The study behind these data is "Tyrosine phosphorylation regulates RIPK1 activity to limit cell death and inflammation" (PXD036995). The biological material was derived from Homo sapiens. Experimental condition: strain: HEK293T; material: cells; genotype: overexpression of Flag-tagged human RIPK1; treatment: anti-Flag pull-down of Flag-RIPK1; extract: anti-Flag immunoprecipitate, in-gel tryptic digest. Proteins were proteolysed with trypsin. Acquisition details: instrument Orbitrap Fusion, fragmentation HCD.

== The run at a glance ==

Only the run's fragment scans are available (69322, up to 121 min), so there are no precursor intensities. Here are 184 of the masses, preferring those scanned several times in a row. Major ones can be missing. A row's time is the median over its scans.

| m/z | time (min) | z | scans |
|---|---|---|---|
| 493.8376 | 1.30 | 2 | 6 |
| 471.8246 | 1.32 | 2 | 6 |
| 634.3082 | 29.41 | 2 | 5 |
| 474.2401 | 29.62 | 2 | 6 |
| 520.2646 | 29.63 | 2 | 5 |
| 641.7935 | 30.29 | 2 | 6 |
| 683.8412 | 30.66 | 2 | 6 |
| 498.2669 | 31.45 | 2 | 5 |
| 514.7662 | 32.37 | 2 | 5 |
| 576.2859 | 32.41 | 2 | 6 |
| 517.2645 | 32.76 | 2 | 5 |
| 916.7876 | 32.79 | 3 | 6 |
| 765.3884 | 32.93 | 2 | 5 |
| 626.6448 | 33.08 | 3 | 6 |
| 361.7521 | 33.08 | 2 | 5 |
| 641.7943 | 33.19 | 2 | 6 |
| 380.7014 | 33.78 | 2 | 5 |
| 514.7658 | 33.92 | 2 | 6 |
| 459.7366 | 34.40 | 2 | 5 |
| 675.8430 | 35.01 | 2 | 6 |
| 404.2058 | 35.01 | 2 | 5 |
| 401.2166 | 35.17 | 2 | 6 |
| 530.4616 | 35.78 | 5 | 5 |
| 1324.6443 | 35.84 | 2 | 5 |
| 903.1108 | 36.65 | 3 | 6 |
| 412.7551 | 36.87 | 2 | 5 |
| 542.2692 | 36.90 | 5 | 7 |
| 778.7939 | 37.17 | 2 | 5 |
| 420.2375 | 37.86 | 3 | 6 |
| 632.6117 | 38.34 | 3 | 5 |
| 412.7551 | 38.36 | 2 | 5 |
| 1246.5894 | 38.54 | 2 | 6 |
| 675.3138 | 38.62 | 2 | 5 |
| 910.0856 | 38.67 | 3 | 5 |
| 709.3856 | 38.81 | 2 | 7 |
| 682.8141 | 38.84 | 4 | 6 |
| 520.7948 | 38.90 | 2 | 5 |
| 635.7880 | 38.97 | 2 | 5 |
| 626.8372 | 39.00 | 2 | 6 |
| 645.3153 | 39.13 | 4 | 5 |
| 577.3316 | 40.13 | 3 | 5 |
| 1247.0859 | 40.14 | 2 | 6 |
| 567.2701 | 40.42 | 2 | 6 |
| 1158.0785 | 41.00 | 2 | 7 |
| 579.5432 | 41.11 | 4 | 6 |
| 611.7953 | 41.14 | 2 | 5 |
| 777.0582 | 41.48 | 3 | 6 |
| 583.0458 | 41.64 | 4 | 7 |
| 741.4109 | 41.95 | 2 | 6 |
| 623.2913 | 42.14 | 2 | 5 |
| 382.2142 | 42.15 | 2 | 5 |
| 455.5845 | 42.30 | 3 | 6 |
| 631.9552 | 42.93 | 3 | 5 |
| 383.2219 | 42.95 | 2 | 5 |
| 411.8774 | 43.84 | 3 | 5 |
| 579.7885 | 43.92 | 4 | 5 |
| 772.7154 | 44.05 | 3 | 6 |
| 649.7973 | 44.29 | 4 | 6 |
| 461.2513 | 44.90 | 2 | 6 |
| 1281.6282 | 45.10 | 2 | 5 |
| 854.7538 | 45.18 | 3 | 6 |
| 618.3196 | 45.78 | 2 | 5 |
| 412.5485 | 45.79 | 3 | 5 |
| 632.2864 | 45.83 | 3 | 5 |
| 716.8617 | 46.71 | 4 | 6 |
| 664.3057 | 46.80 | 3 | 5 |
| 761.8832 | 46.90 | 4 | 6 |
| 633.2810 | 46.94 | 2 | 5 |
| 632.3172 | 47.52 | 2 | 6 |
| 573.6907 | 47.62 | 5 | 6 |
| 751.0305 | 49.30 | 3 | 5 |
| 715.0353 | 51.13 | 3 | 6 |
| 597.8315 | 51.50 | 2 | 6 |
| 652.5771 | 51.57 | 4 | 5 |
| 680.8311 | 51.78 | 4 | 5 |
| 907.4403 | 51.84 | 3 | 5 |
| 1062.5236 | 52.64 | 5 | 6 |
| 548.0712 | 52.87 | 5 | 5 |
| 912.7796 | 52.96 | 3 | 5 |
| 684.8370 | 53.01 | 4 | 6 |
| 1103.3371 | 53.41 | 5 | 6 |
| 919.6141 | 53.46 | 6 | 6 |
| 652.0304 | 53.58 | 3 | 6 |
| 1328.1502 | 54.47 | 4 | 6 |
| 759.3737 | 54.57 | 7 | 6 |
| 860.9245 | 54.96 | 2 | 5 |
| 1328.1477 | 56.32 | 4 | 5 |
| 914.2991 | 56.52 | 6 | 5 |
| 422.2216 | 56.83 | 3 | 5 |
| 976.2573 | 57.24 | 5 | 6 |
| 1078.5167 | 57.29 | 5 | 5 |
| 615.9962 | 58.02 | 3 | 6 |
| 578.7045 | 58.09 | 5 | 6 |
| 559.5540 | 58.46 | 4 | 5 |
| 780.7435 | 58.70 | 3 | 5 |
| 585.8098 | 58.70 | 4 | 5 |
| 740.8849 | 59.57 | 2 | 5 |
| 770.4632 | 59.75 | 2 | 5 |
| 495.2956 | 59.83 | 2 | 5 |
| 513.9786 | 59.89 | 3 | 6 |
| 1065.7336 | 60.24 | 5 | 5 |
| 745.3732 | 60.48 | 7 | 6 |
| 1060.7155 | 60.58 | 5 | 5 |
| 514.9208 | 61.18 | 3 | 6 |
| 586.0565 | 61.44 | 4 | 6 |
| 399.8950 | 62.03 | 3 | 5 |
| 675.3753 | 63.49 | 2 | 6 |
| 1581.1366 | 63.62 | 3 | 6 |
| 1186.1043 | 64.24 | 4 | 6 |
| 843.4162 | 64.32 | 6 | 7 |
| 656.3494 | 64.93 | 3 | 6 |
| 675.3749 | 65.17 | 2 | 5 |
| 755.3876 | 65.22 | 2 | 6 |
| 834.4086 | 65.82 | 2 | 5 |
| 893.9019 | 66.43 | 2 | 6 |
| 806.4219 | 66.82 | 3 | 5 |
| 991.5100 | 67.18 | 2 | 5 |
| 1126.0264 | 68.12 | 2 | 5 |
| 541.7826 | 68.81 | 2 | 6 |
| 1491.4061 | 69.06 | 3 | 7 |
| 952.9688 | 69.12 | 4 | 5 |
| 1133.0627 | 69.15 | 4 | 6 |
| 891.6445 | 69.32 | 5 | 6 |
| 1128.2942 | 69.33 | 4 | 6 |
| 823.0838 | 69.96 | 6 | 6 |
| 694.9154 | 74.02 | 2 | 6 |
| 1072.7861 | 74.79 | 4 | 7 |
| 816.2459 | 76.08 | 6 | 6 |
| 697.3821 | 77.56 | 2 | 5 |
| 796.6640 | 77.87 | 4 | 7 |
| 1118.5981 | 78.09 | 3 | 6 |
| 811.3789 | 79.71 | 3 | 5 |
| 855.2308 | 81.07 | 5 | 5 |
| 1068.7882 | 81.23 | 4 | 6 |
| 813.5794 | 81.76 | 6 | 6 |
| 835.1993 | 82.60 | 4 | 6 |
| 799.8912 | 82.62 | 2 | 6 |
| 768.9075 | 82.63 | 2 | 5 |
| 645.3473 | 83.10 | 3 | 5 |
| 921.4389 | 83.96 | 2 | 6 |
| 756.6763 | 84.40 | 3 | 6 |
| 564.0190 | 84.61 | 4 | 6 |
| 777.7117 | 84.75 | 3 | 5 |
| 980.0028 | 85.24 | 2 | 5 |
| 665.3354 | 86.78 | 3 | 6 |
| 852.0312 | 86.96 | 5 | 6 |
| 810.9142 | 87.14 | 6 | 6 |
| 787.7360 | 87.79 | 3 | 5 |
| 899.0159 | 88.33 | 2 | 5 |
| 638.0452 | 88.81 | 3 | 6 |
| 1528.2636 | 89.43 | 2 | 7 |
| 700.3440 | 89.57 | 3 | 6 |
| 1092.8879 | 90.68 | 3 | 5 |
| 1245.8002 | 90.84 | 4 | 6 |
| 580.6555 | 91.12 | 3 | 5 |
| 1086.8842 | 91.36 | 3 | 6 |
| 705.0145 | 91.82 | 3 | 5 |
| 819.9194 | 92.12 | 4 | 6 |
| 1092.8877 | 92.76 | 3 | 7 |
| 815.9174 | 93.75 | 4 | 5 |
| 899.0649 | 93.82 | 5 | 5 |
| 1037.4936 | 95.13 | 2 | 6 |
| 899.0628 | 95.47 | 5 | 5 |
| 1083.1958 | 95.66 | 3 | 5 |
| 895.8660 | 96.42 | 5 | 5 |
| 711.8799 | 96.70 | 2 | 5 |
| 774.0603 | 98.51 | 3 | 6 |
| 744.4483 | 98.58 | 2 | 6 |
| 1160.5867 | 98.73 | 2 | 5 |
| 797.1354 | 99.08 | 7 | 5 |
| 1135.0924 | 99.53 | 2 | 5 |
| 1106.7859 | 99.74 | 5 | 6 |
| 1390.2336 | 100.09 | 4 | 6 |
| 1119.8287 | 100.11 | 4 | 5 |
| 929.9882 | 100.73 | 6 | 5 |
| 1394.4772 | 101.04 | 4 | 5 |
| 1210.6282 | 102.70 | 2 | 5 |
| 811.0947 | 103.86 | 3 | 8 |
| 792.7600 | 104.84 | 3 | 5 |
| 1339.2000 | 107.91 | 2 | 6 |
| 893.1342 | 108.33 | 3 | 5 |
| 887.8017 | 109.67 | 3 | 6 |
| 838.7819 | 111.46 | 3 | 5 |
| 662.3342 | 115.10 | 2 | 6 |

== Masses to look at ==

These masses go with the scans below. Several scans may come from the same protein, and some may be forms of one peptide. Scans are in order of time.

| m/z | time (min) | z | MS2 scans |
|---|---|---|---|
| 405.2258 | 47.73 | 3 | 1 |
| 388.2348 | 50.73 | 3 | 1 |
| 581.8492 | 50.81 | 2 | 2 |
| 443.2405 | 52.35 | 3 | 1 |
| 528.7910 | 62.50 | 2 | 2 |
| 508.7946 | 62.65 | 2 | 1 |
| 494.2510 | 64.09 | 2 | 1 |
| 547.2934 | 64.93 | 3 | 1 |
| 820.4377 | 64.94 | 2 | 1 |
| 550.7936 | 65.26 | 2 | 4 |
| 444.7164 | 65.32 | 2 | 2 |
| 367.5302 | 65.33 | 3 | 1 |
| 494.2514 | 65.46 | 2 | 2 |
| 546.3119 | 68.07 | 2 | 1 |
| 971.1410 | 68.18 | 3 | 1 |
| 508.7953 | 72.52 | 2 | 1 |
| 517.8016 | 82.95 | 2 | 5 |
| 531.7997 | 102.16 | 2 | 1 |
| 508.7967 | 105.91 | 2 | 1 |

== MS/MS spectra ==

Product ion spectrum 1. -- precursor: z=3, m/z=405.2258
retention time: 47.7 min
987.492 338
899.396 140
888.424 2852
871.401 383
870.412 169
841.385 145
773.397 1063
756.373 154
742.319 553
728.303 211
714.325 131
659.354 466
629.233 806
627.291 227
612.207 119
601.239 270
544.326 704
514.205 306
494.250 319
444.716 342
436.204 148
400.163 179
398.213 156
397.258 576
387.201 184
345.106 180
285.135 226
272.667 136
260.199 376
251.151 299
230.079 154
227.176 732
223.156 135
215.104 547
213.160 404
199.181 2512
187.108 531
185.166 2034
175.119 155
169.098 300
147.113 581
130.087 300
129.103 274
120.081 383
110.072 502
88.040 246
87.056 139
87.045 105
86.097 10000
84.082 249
ID: ILVDNDFHIK (0.99)
From: Receptor-interacting serine/threonine-protein kinase 1 (RIPK1, Q13546)
What each peak is: 84.082 immonium K-NH3, 86.097 immonium L/I, 87.056 immonium N, 88.040 immonium D, 110.072 immonium H, 120.081 immonium F, 129.103 y1-H2O, 130.087 y1-NH3, 147.113 y1, 185.166 int. LV-CO, 187.108 int. VD-CO, 199.181 a2, 213.160 int. LV, 215.104 int. VD, 223.156 int. HI-CO, 227.176 b2, 230.079 int. DN, 251.151 int. HI, 260.199 y2, 272.667 y4++, 285.135 int. FH, 345.106 int. DND, 387.201 y6++, 397.258 y3, 400.163 int. DFH, 436.204 y7-NH3++, 444.716 y7++, 494.250 y8++, 514.205 int. NDFH, 544.326 y4, 659.354 y5, 756.373 y6-NH3, 773.397 y6, 870.412 y7-H2O, 871.401 y7-NH3, 888.424 y7, 987.492 y8

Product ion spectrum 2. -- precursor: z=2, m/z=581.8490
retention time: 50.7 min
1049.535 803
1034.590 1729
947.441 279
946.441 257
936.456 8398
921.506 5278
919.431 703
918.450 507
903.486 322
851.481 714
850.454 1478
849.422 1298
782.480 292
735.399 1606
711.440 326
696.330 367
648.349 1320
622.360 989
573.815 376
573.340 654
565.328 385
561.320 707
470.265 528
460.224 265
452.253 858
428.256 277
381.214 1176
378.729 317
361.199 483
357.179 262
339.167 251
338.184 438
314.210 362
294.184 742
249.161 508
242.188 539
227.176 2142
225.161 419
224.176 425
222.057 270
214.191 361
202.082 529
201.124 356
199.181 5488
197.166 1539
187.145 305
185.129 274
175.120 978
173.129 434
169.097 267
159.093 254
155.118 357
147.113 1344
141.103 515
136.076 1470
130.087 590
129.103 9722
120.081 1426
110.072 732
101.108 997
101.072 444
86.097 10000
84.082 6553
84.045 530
ID: KIADLGLASFK (0.99)
From: Receptor-interacting serine/threonine-protein kinase 1 (RIPK1, Q13546)
What each peak is: 84.082 immonium K-NH3, 86.097 immonium L/I, 101.108 a1, 120.081 immonium F, 129.103 y1-H2O, 130.087 y1-NH3, 147.113 y1, 214.191 a2, 224.176 b2-H2O, 225.161 b2-NH3, 242.188 b2, 294.184 y2, 357.179 int. ADLG, 381.214 y3, 428.256 b4, 452.253 y4, 565.328 y5, 573.340 parent-NH3++, 622.360 y6, 711.440 b7, 782.480 b8, 903.486 y9-H2O, 921.506 y9, 1034.590 y10

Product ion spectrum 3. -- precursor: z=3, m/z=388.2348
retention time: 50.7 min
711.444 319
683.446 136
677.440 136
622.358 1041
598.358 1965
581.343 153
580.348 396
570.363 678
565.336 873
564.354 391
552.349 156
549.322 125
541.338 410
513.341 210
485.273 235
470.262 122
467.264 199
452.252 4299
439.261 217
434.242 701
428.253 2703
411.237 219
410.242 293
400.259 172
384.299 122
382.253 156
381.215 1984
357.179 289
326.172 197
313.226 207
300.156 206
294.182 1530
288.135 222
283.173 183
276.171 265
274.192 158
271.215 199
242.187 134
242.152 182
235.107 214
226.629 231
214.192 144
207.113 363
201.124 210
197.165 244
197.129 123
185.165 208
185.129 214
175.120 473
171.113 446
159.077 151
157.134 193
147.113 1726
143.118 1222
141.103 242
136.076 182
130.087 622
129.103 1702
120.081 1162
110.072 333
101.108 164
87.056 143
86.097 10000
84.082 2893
The same neutral mass as scan 2, at another charge and at about the same time. Shared peaks include scan 2's b4, b7, y1, y2, y3, y4, y5 and y6.
ID: KIADLGLASFK (0.99)
From: Receptor-interacting serine/threonine-protein kinase 1 (RIPK1, Q13546)
What each peak is: 84.082 immonium K-NH3, 86.097 immonium L/I, 101.108 a1, 120.081 immonium F, 129.103 y1-H2O, 130.087 y1-NH3, 143.118 int. LG-CO, 147.113 y1, 157.134 int. IA-CO, 159.077 int. AS, 171.113 int. LG, 185.129 int. IA, 207.113 int. SF-CO, 214.192 a2, 226.629 y4++, 235.107 int. SF, 242.152 int. GLA, 242.187 b2, 276.171 y2-H2O, 283.173 y5++, 294.182 y2, 300.156 int. IAD, 313.226 b3, 357.179 int. ADLG, 381.215 y3, 400.259 a4, 410.242 b4-H2O, 428.253 b4, 434.242 y4-H2O, 452.252 y4, 513.341 a5, 541.338 b5, 565.336 y5, 570.363 a6, 580.348 b6-H2O, 598.358 b6, 622.358 y6, 683.446 a7, 711.444 b7

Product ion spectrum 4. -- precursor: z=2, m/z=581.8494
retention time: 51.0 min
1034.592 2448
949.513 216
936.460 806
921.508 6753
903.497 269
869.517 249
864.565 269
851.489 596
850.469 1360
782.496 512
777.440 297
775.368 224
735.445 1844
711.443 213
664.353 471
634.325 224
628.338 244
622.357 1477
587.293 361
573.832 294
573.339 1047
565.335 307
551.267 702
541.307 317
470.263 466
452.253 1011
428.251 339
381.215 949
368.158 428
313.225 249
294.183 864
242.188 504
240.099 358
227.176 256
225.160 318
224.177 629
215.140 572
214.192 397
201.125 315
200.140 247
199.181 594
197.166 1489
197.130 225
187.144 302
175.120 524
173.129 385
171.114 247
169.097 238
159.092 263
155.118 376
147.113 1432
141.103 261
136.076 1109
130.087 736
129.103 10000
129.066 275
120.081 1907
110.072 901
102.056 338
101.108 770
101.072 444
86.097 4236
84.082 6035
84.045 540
Same precursor as scan 2 and at about the same time. Shared peaks include scan 2's y1, y2, y3, y4, y5, y6, y9 and y10.
ID: KIADLGLASFK (0.99)
From: Receptor-interacting serine/threonine-protein kinase 1 (RIPK1, Q13546)
What each peak is: 84.082 immonium K-NH3, 86.097 immonium L/I, 101.108 a1, 120.081 immonium F, 129.103 y1-H2O, 130.087 y1-NH3, 147.113 y1, 171.114 int. LG, 214.192 a2, 224.177 b2-H2O, 225.160 b2-NH3, 242.188 b2, 294.183 y2, 313.225 b3, 381.215 y3, 428.251 b4, 452.253 y4, 565.335 y5, 573.339 parent-NH3++, 622.357 y6, 711.443 b7, 735.445 y7, 850.469 y8, 869.517 b9, 903.497 y9-H2O, 921.508 y9, 1034.592 y10

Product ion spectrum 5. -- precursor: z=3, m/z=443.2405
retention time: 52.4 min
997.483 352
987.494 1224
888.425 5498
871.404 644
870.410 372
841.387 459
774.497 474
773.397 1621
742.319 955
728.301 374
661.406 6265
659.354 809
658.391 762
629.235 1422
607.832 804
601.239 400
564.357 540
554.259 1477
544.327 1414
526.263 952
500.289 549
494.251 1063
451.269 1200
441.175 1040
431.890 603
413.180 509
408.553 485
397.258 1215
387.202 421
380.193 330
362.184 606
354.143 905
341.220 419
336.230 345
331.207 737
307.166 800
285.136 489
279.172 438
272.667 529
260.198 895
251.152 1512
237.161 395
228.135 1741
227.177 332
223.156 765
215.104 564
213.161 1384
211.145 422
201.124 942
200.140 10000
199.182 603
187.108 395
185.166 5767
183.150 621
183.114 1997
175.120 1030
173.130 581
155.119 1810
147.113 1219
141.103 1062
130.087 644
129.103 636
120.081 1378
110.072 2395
Against scan 1, this peptide measures about 114.04 Da heavier. Recurring here: that scan's y4, y4++, y5, y6, y6++, y7, y8 and y8++. Moved by the same mass: scan 1's b2 to 341.220 (b3 here).
ID: NILVDNDFHIK (0.99)
From: Receptor-interacting serine/threonine-protein kinase 1 (RIPK1, Q13546)
What each peak is: 110.072 immonium H, 120.081 immonium F, 129.103 y1-H2O, 130.087 y1-NH3, 147.113 y1, 185.166 int. LV-CO, 187.108 int. VD-CO, 199.182 int. IL-CO, 200.140 a2, 213.161 int. LV, 215.104 int. VD, 223.156 int. HI-CO, 227.177 int. IL, 228.135 b2, 251.152 int. HI, 260.198 y2, 272.667 y4++, 285.136 int. FH, 341.220 b3, 387.202 y6++, 397.258 y3, 494.251 y8++, 544.327 y4, 659.354 y5, 773.397 y6, 870.410 y7-H2O, 871.404 y7-NH3, 888.425 y7, 987.494 y8

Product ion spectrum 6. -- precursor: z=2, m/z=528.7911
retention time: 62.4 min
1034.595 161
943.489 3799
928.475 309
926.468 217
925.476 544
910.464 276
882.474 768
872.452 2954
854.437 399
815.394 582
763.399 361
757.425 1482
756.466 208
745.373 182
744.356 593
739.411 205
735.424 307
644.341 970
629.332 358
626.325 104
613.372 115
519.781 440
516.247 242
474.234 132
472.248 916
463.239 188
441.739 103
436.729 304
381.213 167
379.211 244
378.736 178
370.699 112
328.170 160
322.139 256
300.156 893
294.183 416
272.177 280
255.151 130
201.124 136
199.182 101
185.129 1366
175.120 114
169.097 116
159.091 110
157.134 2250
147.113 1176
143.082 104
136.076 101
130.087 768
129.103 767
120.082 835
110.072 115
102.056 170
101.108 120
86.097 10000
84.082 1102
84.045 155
ID: not identified

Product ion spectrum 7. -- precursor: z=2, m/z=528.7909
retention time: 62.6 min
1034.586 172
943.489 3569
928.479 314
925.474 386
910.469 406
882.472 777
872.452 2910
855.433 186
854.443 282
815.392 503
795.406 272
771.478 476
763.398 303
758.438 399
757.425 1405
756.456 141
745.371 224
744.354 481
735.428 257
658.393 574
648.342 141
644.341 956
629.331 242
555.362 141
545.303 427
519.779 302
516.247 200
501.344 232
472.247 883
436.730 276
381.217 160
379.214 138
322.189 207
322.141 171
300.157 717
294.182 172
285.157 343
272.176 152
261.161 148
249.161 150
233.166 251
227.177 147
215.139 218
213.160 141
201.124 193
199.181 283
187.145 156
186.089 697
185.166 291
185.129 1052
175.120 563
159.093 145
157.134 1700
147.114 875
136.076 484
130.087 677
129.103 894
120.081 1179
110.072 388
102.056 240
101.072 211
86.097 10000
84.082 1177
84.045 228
ID: unknown

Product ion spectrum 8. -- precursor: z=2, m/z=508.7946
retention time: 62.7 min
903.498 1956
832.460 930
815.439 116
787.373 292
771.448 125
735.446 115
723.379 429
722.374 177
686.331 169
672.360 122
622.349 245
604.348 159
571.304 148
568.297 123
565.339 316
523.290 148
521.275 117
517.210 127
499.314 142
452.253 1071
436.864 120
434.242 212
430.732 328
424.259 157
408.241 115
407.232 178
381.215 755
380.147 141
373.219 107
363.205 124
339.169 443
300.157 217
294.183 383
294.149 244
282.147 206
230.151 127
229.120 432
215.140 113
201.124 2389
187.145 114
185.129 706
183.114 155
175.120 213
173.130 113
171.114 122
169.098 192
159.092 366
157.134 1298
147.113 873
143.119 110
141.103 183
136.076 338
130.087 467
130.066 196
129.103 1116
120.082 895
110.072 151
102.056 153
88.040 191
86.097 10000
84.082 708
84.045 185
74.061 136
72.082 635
Against scan 3, this peptide measures about 146.11 Da lighter. The peaks in common include that scan's y1, y2 and y3. Shifted by that mass: that scan's b4 to 282.147 (b3 here), b6 to 452.253 (b5 here), b7 to 565.339 (b6 here).
ID: IAD(-18.01)LGLASFK (0.90)
From: Receptor-interacting serine/threonine-protein kinase 1 (RIPK1, Q13546)
What each peak is: 84.082 immonium K-NH3, 86.097 immonium L/I, 120.082 immonium F, 129.103 y1-H2O, 130.087 y1-NH3, 143.119 int. LG-CO, 147.113 y1, 157.134 a2, 171.114 int. LG, 185.129 b2, 282.147 b3, 294.183 y2, 339.169 int. AD(-18.01)LG, 363.205 y3-H2O, 381.215 y3, 424.259 a5, 434.242 b5-H2O, 452.253 b5, 565.339 b6, 604.348 y6-H2O, 735.446 y7, 815.439 y8-NH3, 832.460 y8, 903.498 y9

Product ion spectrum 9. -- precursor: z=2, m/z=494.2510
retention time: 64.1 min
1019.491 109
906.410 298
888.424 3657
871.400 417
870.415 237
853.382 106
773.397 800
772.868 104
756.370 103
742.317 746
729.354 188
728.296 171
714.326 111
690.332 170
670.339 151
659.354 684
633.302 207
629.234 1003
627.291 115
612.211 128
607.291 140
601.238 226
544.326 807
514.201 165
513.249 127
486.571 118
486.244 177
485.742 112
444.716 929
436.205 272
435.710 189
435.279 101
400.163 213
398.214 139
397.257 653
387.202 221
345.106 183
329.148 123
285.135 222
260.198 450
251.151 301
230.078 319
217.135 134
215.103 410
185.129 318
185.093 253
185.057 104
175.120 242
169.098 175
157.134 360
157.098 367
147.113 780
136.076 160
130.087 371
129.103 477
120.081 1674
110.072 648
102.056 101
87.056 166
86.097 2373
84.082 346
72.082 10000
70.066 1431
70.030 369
Relative to scan 1, this peptide measures about 226.17 Da lighter. Shared peaks include that scan's y2, y3, y4, y5, y6, y6++, y7 and y7++.
ID: VDNDFHIK (0.99)
From: Receptor-interacting serine/threonine-protein kinase 1 (RIPK1, Q13546)
What each peak is: 72.082 immonium V, 84.082 immonium K-NH3, 86.097 immonium L/I, 87.056 immonium N, 110.072 immonium H, 120.081 immonium F, 129.103 y1-H2O, 130.087 y1-NH3, 147.113 y1, 215.103 b2, 230.078 int. DN, 251.151 int. HI, 260.198 y2, 285.135 int. FH, 329.148 b3, 345.106 int. DND, 387.202 y6++, 397.257 y3, 400.163 int. DFH, 435.710 y7-H2O++, 436.205 y7-NH3++, 444.716 y7++, 513.249 int. DFHI, 544.326 y4, 659.354 y5, 728.296 b6, 756.370 y6-NH3, 773.397 y6, 870.415 y7-H2O, 871.400 y7-NH3, 888.424 y7

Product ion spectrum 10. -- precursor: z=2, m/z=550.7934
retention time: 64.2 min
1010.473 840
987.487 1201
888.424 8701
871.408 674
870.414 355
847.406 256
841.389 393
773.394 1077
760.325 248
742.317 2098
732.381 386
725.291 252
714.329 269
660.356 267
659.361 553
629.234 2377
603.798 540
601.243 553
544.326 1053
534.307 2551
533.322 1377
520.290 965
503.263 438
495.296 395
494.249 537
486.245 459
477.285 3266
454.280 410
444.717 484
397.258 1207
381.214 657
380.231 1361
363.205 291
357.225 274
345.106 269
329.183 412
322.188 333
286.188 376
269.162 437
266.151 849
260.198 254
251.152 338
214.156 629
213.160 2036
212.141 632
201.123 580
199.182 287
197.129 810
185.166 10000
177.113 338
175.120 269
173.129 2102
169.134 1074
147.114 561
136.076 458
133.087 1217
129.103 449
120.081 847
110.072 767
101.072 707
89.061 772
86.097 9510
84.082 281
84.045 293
Relative to scan 1, the neutral mass is about 113.08 Da lighter. The peaks in common include scan 1's y3, y4, y5, y6, y7, y7++, y8 and y8++.
ID: LVDNDFHIK (0.99)
From: Receptor-interacting serine/threonine-protein kinase 1 (RIPK1, Q13546)
What each peak is: 84.082 immonium K-NH3, 86.097 immonium L/I, 110.072 immonium H, 120.081 immonium F, 129.103 y1-H2O, 147.114 y1, 185.166 a2, 213.160 b2, 251.152 int. HI, 260.198 y2, 345.106 int. DND, 380.231 y3-NH3, 397.258 y3, 444.717 y7++, 494.249 y8++, 544.326 y4, 659.361 y5, 773.394 y6, 841.389 b7, 870.414 y7-H2O, 871.408 y7-NH3, 888.424 y7, 987.487 y8

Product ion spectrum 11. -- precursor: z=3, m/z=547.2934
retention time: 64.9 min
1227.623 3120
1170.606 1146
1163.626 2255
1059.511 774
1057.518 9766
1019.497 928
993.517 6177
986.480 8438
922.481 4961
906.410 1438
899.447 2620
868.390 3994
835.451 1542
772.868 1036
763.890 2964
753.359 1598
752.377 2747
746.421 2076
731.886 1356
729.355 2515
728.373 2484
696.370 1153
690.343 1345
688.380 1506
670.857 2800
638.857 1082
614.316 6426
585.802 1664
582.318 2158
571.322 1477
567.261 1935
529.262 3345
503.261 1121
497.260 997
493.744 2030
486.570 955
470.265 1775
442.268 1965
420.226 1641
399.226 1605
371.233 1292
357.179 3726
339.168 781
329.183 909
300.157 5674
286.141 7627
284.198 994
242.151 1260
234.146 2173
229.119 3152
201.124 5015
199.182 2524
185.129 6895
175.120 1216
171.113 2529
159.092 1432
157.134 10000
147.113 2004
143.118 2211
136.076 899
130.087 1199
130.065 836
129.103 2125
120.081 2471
ID: IADLGLASFK(+57.02)M(+15.99)WSK (0.75)
From: Receptor-interacting serine/threonine-protein kinase 1 (RIPK1, Q13546), if the peptide is right
What each peak is: 120.081 immonium F, 129.103 y1-H2O, 130.087 y1-NH3, 143.118 int. LG-CO, 147.113 y1, 157.134 a2, 159.092 immonium W, 171.113 int. LG, 185.129 b2, 201.124 int. DL-CO, 229.119 int. DL, 234.146 y2, 242.151 int. GLA, 284.198 int. LGL, 286.141 int. DLG, 300.157 b3, 329.183 int. GLAS, 357.179 int. ADLG, 399.226 int. DLGL, 420.226 y3, 442.268 a5, 470.265 b5, 493.744 y7++, 497.260 y8-CH4SO++, 503.261 y4-CH4SO, 529.262 y8++, 567.261 y4, 582.318 y10-CH4SO++, 585.802 y9++, 614.316 y10++, 638.857 y11-CH4SO++, 670.857 y11++, 688.380 y5-CH4SO, 696.370 y12-CH4SO++, 728.373 y12++, 731.886 y13-CH4SO++, 752.377 y5, 763.890 y13++, 835.451 y6-CH4SO, 899.447 y6, 922.481 y7-CH4SO, 986.480 y7, 993.517 y8-CH4SO, 1057.518 y8, 1163.626 y10-CH4SO, 1170.606 y9, 1227.623 y10

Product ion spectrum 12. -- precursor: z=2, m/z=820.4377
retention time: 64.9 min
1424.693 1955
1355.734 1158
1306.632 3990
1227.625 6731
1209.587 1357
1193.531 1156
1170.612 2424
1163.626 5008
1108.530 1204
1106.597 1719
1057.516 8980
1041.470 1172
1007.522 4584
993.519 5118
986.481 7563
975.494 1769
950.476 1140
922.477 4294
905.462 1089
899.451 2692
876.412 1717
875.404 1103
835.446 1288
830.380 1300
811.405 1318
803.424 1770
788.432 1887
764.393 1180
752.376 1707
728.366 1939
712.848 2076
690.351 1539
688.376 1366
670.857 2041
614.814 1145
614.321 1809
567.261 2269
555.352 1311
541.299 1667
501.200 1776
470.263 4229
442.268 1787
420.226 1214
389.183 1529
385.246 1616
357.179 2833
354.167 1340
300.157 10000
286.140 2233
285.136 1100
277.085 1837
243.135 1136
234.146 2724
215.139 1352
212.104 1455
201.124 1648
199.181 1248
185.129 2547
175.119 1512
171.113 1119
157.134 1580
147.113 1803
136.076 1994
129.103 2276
ID: IADLGLASFK(+57.02)M(+15.99)WSK (0.90)
From: Receptor-interacting serine/threonine-protein kinase 1 (RIPK1, Q13546)
What each peak is: 129.103 y1-H2O, 147.113 y1, 157.134 a2, 171.113 int. LG, 185.129 b2, 234.146 y2, 286.140 int. DLG, 300.157 b3, 357.179 int. ADLG, 420.226 y3, 442.268 a5, 470.263 b5, 567.261 y4, 614.321 y10++, 670.857 y11++, 728.366 y12++, 752.376 y5, 788.432 parent-CH4SO++, 835.446 y6-CH4SO, 899.451 y6, 922.477 y7-CH4SO, 986.481 y7, 993.519 y8-CH4SO, 1057.516 y8, 1106.597 y9-CH4SO, 1163.626 y10-CH4SO, 1170.612 y9, 1227.625 y10

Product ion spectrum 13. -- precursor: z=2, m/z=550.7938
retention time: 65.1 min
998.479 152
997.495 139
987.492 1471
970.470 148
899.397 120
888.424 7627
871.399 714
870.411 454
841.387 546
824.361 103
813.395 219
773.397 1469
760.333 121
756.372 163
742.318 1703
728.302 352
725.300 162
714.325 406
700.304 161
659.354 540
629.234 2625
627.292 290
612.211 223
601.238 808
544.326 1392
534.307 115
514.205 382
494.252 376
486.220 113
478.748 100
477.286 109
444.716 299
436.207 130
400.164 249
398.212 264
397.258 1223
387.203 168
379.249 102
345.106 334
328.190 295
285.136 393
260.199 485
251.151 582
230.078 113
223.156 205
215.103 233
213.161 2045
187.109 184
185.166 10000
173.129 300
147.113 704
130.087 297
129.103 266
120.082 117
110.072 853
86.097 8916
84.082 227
Same precursor as scan 10. Shared peaks include that scan's y3, y4, y5, y6, y7, y7++, y8 and y8++.
ID: LVDNDFHIK (0.99)
From: Receptor-interacting serine/threonine-protein kinase 1 (RIPK1, Q13546)
What each peak is: 84.082 immonium K-NH3, 86.097 immonium L/I, 110.072 immonium H, 120.082 immonium F, 129.103 y1-H2O, 130.087 y1-NH3, 147.113 y1, 185.166 a2, 187.109 int. VD-CO, 213.161 b2, 215.103 int. VD, 223.156 int. HI-CO, 230.078 int. DN, 251.151 int. HI, 260.199 y2, 285.136 int. FH, 328.190 b3, 345.106 int. DND, 379.249 y3-H2O, 387.203 y6++, 397.258 y3, 400.164 int. DFH, 436.207 y7-NH3++, 444.716 y7++, 494.252 y8++, 514.205 int. NDFH, 544.326 y4, 659.354 y5, 756.372 y6-NH3, 773.397 y6, 813.395 a7, 824.361 b7-NH3, 841.387 b7, 870.411 y7-H2O, 871.399 y7-NH3, 888.424 y7, 970.470 y8-NH3, 987.492 y8

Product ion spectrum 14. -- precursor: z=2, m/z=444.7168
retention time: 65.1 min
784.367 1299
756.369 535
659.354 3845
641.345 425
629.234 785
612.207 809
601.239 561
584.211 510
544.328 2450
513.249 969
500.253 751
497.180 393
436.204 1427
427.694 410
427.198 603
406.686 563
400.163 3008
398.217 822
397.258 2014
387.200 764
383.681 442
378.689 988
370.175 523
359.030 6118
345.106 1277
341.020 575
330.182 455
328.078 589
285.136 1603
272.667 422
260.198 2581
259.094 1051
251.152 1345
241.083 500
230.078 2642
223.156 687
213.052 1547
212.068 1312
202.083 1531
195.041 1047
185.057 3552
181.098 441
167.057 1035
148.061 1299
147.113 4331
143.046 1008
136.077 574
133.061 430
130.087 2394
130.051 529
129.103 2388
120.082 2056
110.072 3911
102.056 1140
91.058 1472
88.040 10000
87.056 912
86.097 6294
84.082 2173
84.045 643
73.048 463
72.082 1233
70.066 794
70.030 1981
Against scan 9, this peptide measures about 99.07 Da lighter. The peaks in common include scan 9's y1, y2, y3, y4, y5 and y6++. Moved by the same mass: scan 9's b3 to 230.078 (b2 here), b6 to 629.234 (b5 here).
ID: DNDFHIK (0.99)
From: Receptor-interacting serine/threonine-protein kinase 1 (RIPK1, Q13546)
What each peak is: 84.082 immonium K-NH3, 86.097 immonium L/I, 87.056 immonium N, 88.040 a1, 110.072 immonium H, 120.082 immonium F, 129.103 y1-H2O, 130.087 y1-NH3, 147.113 y1, 202.083 a2, 212.068 b2-H2O, 213.052 b2-NH3, 223.156 int. HI-CO, 230.078 b2, 251.152 int. HI, 260.198 y2, 272.667 y4++, 285.136 int. FH, 328.078 b3-NH3, 330.182 y5++, 345.106 b3, 378.689 y6-NH3++, 387.200 y6++, 397.258 y3, 400.163 int. DFH, 436.204 parent-NH3++, 513.249 int. DFHI, 544.328 y4, 601.239 a5, 612.207 b5-NH3, 629.234 b5, 641.345 y5-H2O, 659.354 y5, 756.369 y6-NH3

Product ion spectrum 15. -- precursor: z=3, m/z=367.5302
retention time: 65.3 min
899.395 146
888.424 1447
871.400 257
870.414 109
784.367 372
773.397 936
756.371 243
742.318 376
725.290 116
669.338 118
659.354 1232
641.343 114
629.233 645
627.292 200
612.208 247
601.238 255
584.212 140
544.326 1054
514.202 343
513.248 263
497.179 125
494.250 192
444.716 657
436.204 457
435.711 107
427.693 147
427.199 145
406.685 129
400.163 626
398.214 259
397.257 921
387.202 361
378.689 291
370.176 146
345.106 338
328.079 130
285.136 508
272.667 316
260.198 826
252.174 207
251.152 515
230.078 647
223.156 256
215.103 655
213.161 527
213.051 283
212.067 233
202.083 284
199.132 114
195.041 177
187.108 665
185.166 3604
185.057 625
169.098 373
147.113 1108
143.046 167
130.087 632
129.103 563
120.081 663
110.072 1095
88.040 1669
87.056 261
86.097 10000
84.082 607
Same neutral mass as scan 10, at another charge. The peaks in common include scan 10's y2, y3, y4, y5, y6, y7, y7++ and y8++.
ID: LVDNDFHIK (0.99)
From: Receptor-interacting serine/threonine-protein kinase 1 (RIPK1, Q13546)
What each peak is: 84.082 immonium K-NH3, 86.097 immonium L/I, 87.056 immonium N, 88.040 immonium D, 110.072 immonium H, 120.081 immonium F, 129.103 y1-H2O, 130.087 y1-NH3, 147.113 y1, 185.166 a2, 187.108 int. VD-CO, 199.132 y3++, 202.083 int. DN-CO, 213.161 b2, 215.103 int. VD, 223.156 int. HI-CO, 230.078 int. DN, 251.152 int. HI, 260.198 y2, 272.667 y4++, 285.136 int. FH, 345.106 int. DND, 378.689 y6-NH3++, 387.202 y6++, 397.257 y3, 400.163 int. DFH, 435.711 y7-H2O++, 436.204 y7-NH3++, 444.716 y7++, 494.250 y8++, 513.248 int. DFHI, 544.326 y4, 641.343 y5-H2O, 659.354 y5, 756.371 y6-NH3, 773.397 y6, 870.414 y7-H2O, 871.400 y7-NH3, 888.424 y7

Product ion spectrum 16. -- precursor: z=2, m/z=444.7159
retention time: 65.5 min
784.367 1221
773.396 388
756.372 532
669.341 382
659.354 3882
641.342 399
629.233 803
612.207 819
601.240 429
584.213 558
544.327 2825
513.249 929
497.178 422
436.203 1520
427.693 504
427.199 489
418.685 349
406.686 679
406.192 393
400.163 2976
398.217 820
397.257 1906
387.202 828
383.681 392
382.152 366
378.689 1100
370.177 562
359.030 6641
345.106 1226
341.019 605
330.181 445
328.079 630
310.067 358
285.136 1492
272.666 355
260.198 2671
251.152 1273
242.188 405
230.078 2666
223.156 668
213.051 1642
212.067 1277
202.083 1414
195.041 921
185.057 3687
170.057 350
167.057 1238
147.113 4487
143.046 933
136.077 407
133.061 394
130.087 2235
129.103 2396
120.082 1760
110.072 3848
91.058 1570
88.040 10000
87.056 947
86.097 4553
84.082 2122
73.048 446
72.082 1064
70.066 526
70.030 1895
Same precursor as scan 14 and at about the same time. Shared peaks include that scan's y1, y2, y3, y4, y4++, y5, y5++ and y6++.
ID: DNDFHIK (0.99)
From: Receptor-interacting serine/threonine-protein kinase 1 (RIPK1, Q13546)
What each peak is: 84.082 immonium K-NH3, 86.097 immonium L/I, 87.056 immonium N, 88.040 a1, 110.072 immonium H, 120.082 immonium F, 129.103 y1-H2O, 130.087 y1-NH3, 147.113 y1, 202.083 a2, 212.067 b2-H2O, 213.051 b2-NH3, 223.156 int. HI-CO, 230.078 b2, 242.188 y2-H2O, 251.152 int. HI, 260.198 y2, 272.666 y4++, 285.136 int. FH, 328.079 b3-NH3, 330.181 y5++, 345.106 b3, 378.689 y6-NH3++, 387.202 y6++, 397.257 y3, 400.163 int. DFH, 436.203 parent-NH3++, 513.249 int. DFHI, 544.327 y4, 601.240 a5, 612.207 b5-NH3, 629.233 b5, 641.342 y5-H2O, 659.354 y5, 756.372 y6-NH3, 773.396 y6

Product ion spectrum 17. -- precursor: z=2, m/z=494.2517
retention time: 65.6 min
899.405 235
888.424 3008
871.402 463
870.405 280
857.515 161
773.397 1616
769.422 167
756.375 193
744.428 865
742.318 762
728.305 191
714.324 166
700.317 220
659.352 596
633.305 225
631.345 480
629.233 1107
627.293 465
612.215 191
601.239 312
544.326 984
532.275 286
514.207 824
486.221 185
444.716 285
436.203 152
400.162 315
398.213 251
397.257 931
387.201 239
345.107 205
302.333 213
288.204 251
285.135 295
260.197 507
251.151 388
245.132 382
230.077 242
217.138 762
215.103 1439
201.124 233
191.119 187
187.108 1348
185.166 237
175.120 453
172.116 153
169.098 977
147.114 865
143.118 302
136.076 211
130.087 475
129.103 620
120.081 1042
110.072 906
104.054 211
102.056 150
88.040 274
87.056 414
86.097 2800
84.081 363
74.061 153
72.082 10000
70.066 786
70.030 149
The same precursor as scan 9, but 2 min later. Recurring here: scan 9's y2, y3, y4, y5, y6, y6++, y7 and y7++.
ID: VDNDFHIK (0.99)
From: Receptor-interacting serine/threonine-protein kinase 1 (RIPK1, Q13546)
What each peak is: 72.082 immonium V, 84.081 immonium K-NH3, 86.097 immonium L/I, 87.056 immonium N, 88.040 immonium D, 110.072 immonium H, 120.081 immonium F, 129.103 y1-H2O, 130.087 y1-NH3, 147.114 y1, 187.108 a2, 215.103 b2, 230.077 int. DN, 251.151 int. HI, 260.197 y2, 285.135 int. FH, 345.107 int. DND, 387.201 y6++, 397.257 y3, 400.162 int. DFH, 436.203 y7-NH3++, 444.716 y7++, 514.207 int. NDFH, 544.326 y4, 659.352 y5, 728.305 b6, 756.375 y6-NH3, 773.397 y6, 870.405 y7-H2O, 871.402 y7-NH3, 888.424 y7

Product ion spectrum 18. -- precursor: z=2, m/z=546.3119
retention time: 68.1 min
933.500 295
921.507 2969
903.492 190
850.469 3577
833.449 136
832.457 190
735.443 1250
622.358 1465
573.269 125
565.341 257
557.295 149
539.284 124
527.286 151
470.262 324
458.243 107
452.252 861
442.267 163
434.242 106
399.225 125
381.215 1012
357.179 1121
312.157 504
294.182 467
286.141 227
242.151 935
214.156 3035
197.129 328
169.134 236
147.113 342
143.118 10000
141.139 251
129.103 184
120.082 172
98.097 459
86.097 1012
Compared with scan 3, this peptide measures about 71.07 Da lighter. Recurring here: that scan's y1, y2, y3, y4, y5 and y6. Shifted by that mass: scan 3's b3 to 242.151 (b2 here), b4 to 357.179 (b3 here), b5 to 470.262 (b4 here), b6 to 527.286 (b5 here).
ID: (+57.02)-IADLGLASFK (0.60)
From: Receptor-interacting serine/threonine-protein kinase 1 (RIPK1, Q13546), if the peptide is right
What each peak is: 86.097 immonium L/I, 120.082 immonium F, 129.103 y1-H2O, 143.118 a1, 147.113 y1, 214.156 a2, 242.151 b2, 286.141 int. DLG, 294.182 y2, 357.179 b3, 381.215 y3, 399.225 int. DLGL, 434.242 y4-H2O, 442.267 a4, 452.252 y4, 470.262 b4, 527.286 b5, 565.341 y5, 622.358 y6, 735.443 y7, 832.457 y8-H2O, 833.449 y8-NH3, 850.469 y8, 903.492 y9-H2O, 921.507 y9

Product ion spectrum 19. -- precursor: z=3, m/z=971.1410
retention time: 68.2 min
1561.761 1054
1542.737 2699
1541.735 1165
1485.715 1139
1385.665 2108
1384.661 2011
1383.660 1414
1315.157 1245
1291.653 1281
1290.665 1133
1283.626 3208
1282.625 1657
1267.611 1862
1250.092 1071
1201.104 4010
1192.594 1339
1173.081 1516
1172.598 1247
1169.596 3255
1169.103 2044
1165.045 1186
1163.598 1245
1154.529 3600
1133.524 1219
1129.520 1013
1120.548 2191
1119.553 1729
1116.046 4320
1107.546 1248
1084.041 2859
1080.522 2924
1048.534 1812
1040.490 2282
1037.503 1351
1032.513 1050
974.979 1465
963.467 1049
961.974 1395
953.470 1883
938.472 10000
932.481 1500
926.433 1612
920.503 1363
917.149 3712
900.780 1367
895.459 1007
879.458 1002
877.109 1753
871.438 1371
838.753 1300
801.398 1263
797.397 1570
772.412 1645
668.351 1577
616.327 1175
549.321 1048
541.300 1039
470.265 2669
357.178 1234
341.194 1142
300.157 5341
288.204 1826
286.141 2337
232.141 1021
Relative to scan 12, this peptide measures about 1271.54 Da heavier. Shared peaks include that scan's b3 and b5. Shifted by that mass, divided by the ion's charge: scan 12's y10++ to 1250.092 (y20++ here).
ID: IADLGLASFKM(+15.99)WS(+79.97)KLNNEEHNELR (0.80); IADLGLASFKMW(+15.99)S(+79.97)KLNNEEHNELR (0.10); IADLGLAS(+79.97)FKM(+15.99)WSKLNNEEHNELR (0.05)
The site of the modification is ambiguous.
From: Receptor-interacting serine/threonine-protein kinase 1 (RIPK1, Q13546)
What each peak is (best match): 286.141 int. DLG, 288.204 y2, 300.157 b3, 357.178 int. NEL, 470.265 b5, 668.351 y5, 797.397 y6, 879.458 b15++, 926.433 y7, 938.472 parent-H3PO4+++, 963.467 y15-H3PO4++, 1040.490 y8, 1080.522 y17-H3PO4++, 1116.046 y18-H3PO4++, 1129.520 y17++, 1154.529 y9, 1163.598 b11, 1165.045 y18++, 1172.598 y19-H3PO4++, 1201.104 y20-H3PO4++, 1250.092 y20++, 1267.611 y10, 1315.157 y22-H3PO4++

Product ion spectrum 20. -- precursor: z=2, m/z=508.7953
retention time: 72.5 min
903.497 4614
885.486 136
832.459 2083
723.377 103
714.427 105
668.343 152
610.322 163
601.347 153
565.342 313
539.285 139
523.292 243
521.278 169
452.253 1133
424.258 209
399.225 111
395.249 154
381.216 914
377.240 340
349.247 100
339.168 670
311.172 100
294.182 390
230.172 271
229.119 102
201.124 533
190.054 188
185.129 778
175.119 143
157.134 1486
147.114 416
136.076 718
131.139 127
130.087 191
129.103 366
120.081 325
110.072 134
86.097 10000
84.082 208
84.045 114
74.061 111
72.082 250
Same precursor as scan 8, but 10 min later. Recurring here: that scan's b2, b5, b6, y1, y2, y3, y8 and y9.
ID: IAD(-18.01)LGLASFK (0.85)
From: Receptor-interacting serine/threonine-protein kinase 1 (RIPK1, Q13546)
What each peak is: 84.082 immonium K-NH3, 86.097 immonium L/I, 120.081 immonium F, 129.103 y1-H2O, 130.087 y1-NH3, 147.114 y1, 157.134 a2, 185.129 b2, 294.182 y2, 339.168 int. AD(-18.01)LG, 381.216 y3, 424.258 a5, 452.253 b5, 565.342 b6, 832.459 y8, 885.486 y9-H2O, 903.497 y9

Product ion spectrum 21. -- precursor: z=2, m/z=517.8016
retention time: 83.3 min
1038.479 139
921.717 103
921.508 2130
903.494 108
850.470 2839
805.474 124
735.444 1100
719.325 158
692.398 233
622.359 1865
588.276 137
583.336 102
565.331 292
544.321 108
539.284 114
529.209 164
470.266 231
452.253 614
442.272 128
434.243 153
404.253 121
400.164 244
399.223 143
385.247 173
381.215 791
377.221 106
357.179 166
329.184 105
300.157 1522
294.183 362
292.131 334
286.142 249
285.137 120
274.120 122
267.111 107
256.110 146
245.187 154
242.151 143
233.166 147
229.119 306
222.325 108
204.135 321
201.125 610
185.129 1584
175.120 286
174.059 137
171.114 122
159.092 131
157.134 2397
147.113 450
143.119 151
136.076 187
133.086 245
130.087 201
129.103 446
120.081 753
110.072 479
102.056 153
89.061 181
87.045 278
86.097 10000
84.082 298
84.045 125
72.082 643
Compared with scan 20, the neutral mass is about 18.01 Da heavier. The peaks in common include that scan's b2, y1, y2 and y3. Shifted by that mass: scan 20's b5 to 470.266, y8 to 850.470, y9 to 921.508.
ID: IADLGLASFK (0.99)
From: Receptor-interacting serine/threonine-protein kinase 1 (RIPK1, Q13546)
What each peak is: 84.082 immonium K-NH3, 86.097 immonium L/I, 120.081 immonium F, 129.103 y1-H2O, 130.087 y1-NH3, 143.119 int. LG-CO, 147.113 y1, 157.134 a2, 171.114 int. LG, 185.129 b2, 201.125 int. DL-CO, 229.119 int. DL, 242.151 int. GLA, 286.142 int. DLG, 294.183 y2, 300.157 b3, 329.184 int. GLAS, 357.179 int. ADLG, 381.215 y3, 399.223 int. DLGL, 434.243 y4-H2O, 452.253 y4, 470.266 b5, 565.331 y5, 622.359 y6, 735.444 y7, 850.470 y8, 903.494 y9-H2O, 921.508 y9

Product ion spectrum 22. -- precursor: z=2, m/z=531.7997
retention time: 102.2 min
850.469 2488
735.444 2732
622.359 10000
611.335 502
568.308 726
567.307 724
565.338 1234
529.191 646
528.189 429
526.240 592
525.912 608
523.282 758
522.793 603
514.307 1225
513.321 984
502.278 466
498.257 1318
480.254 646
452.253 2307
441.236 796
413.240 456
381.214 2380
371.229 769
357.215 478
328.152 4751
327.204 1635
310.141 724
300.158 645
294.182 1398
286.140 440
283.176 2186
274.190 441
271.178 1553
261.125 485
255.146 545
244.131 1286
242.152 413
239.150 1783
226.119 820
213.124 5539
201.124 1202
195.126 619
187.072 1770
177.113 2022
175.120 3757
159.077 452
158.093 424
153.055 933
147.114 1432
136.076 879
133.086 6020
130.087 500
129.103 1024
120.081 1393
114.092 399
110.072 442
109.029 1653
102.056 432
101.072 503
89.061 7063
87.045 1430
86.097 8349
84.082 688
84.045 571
Compared with scan 21, this peptide measures about 28.00 Da heavier. The peaks in common include that scan's y1, y2, y3, y4, y5, y6, y7 and y8. Moved by the same mass: scan 21's b2 to 213.124, b3 to 328.152, b5 to 498.257.
ID: (+27.99)-IADLGLASFK (0.90)
From: Receptor-interacting serine/threonine-protein kinase 1 (RIPK1, Q13546)
What each peak is: 84.082 immonium K-NH3, 86.097 immonium L/I, 114.092 a1, 120.081 immonium F, 129.103 y1-H2O, 130.087 y1-NH3, 147.114 y1, 159.077 int. AS, 187.072 int. AD, 213.124 b2, 242.152 int. GLA, 286.140 int. DLG, 294.182 y2, 300.158 a3, 310.141 b3-H2O, 328.152 b3, 381.214 y3, 413.240 a4, 441.236 b4, 452.253 y4, 498.257 b5, 522.793 parent-H2O++, 523.282 parent-NH3++, 565.338 y5, 622.359 y6, 735.444 y7, 850.469 y8

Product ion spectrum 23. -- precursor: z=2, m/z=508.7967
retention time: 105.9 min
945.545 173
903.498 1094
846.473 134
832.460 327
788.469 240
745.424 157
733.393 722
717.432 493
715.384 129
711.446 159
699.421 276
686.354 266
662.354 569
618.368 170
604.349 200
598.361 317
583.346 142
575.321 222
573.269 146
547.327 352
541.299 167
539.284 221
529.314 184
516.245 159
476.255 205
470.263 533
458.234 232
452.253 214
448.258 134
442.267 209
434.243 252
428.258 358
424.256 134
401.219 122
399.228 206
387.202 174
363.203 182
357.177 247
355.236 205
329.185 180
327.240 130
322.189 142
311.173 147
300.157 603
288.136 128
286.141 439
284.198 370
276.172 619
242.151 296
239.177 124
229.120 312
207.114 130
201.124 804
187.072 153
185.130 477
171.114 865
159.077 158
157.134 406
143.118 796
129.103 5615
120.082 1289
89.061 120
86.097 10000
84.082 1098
ID: unassigned

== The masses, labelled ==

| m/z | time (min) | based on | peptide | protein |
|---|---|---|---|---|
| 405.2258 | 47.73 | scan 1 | ILVDNDFHIK | RIPK1 |
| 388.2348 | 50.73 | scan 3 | KIADLGLASFK | RIPK1 |
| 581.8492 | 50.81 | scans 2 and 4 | KIADLGLASFK | RIPK1 |
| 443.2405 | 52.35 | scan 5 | NILVDNDFHIK | RIPK1 |
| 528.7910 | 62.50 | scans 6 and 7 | unassigned | - |
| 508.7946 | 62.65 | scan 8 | IAD(-18.01)LGLASFK | RIPK1 |
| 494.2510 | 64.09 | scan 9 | VDNDFHIK | RIPK1 |
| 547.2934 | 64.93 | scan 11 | IADLGLASFK(+57.02)M(+15.99)WSK (uncertain) | RIPK1, if the peptide is right |
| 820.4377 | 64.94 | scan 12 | IADLGLASFK(+57.02)M(+15.99)WSK | RIPK1 |
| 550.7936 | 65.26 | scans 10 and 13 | LVDNDFHIK | RIPK1 |
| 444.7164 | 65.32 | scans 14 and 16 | DNDFHIK | RIPK1 |
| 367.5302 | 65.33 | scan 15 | LVDNDFHIK | RIPK1 |
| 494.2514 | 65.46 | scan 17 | VDNDFHIK | RIPK1 |
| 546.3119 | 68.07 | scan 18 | (+57.02)-IADLGLASFK (uncertain) | RIPK1, if the peptide is right |
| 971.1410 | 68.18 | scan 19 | IADLGLASFKM(+15.99)WS(+79.97)KLNNEEHNELR (site uncertain) | RIPK1 |
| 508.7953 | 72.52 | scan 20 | IAD(-18.01)LGLASFK | RIPK1 |
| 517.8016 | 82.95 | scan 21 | IADLGLASFK | RIPK1 |
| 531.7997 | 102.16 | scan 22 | (+27.99)-IADLGLASFK | RIPK1 |
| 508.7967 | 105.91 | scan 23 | unassigned | - |

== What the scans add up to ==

- Scans 1, 2, 3, 4, 5, 8, 9, 10, 12, 13, 14, 15, 16, 17, 19, 20, 21 and 22: 9 peptides of Receptor-interacting serine/threonine-protein kinase 1 (RIPK1, Q13546). These scans cover residues 143-177 of its 671 residues. Scans 11 and 18 may belong here too.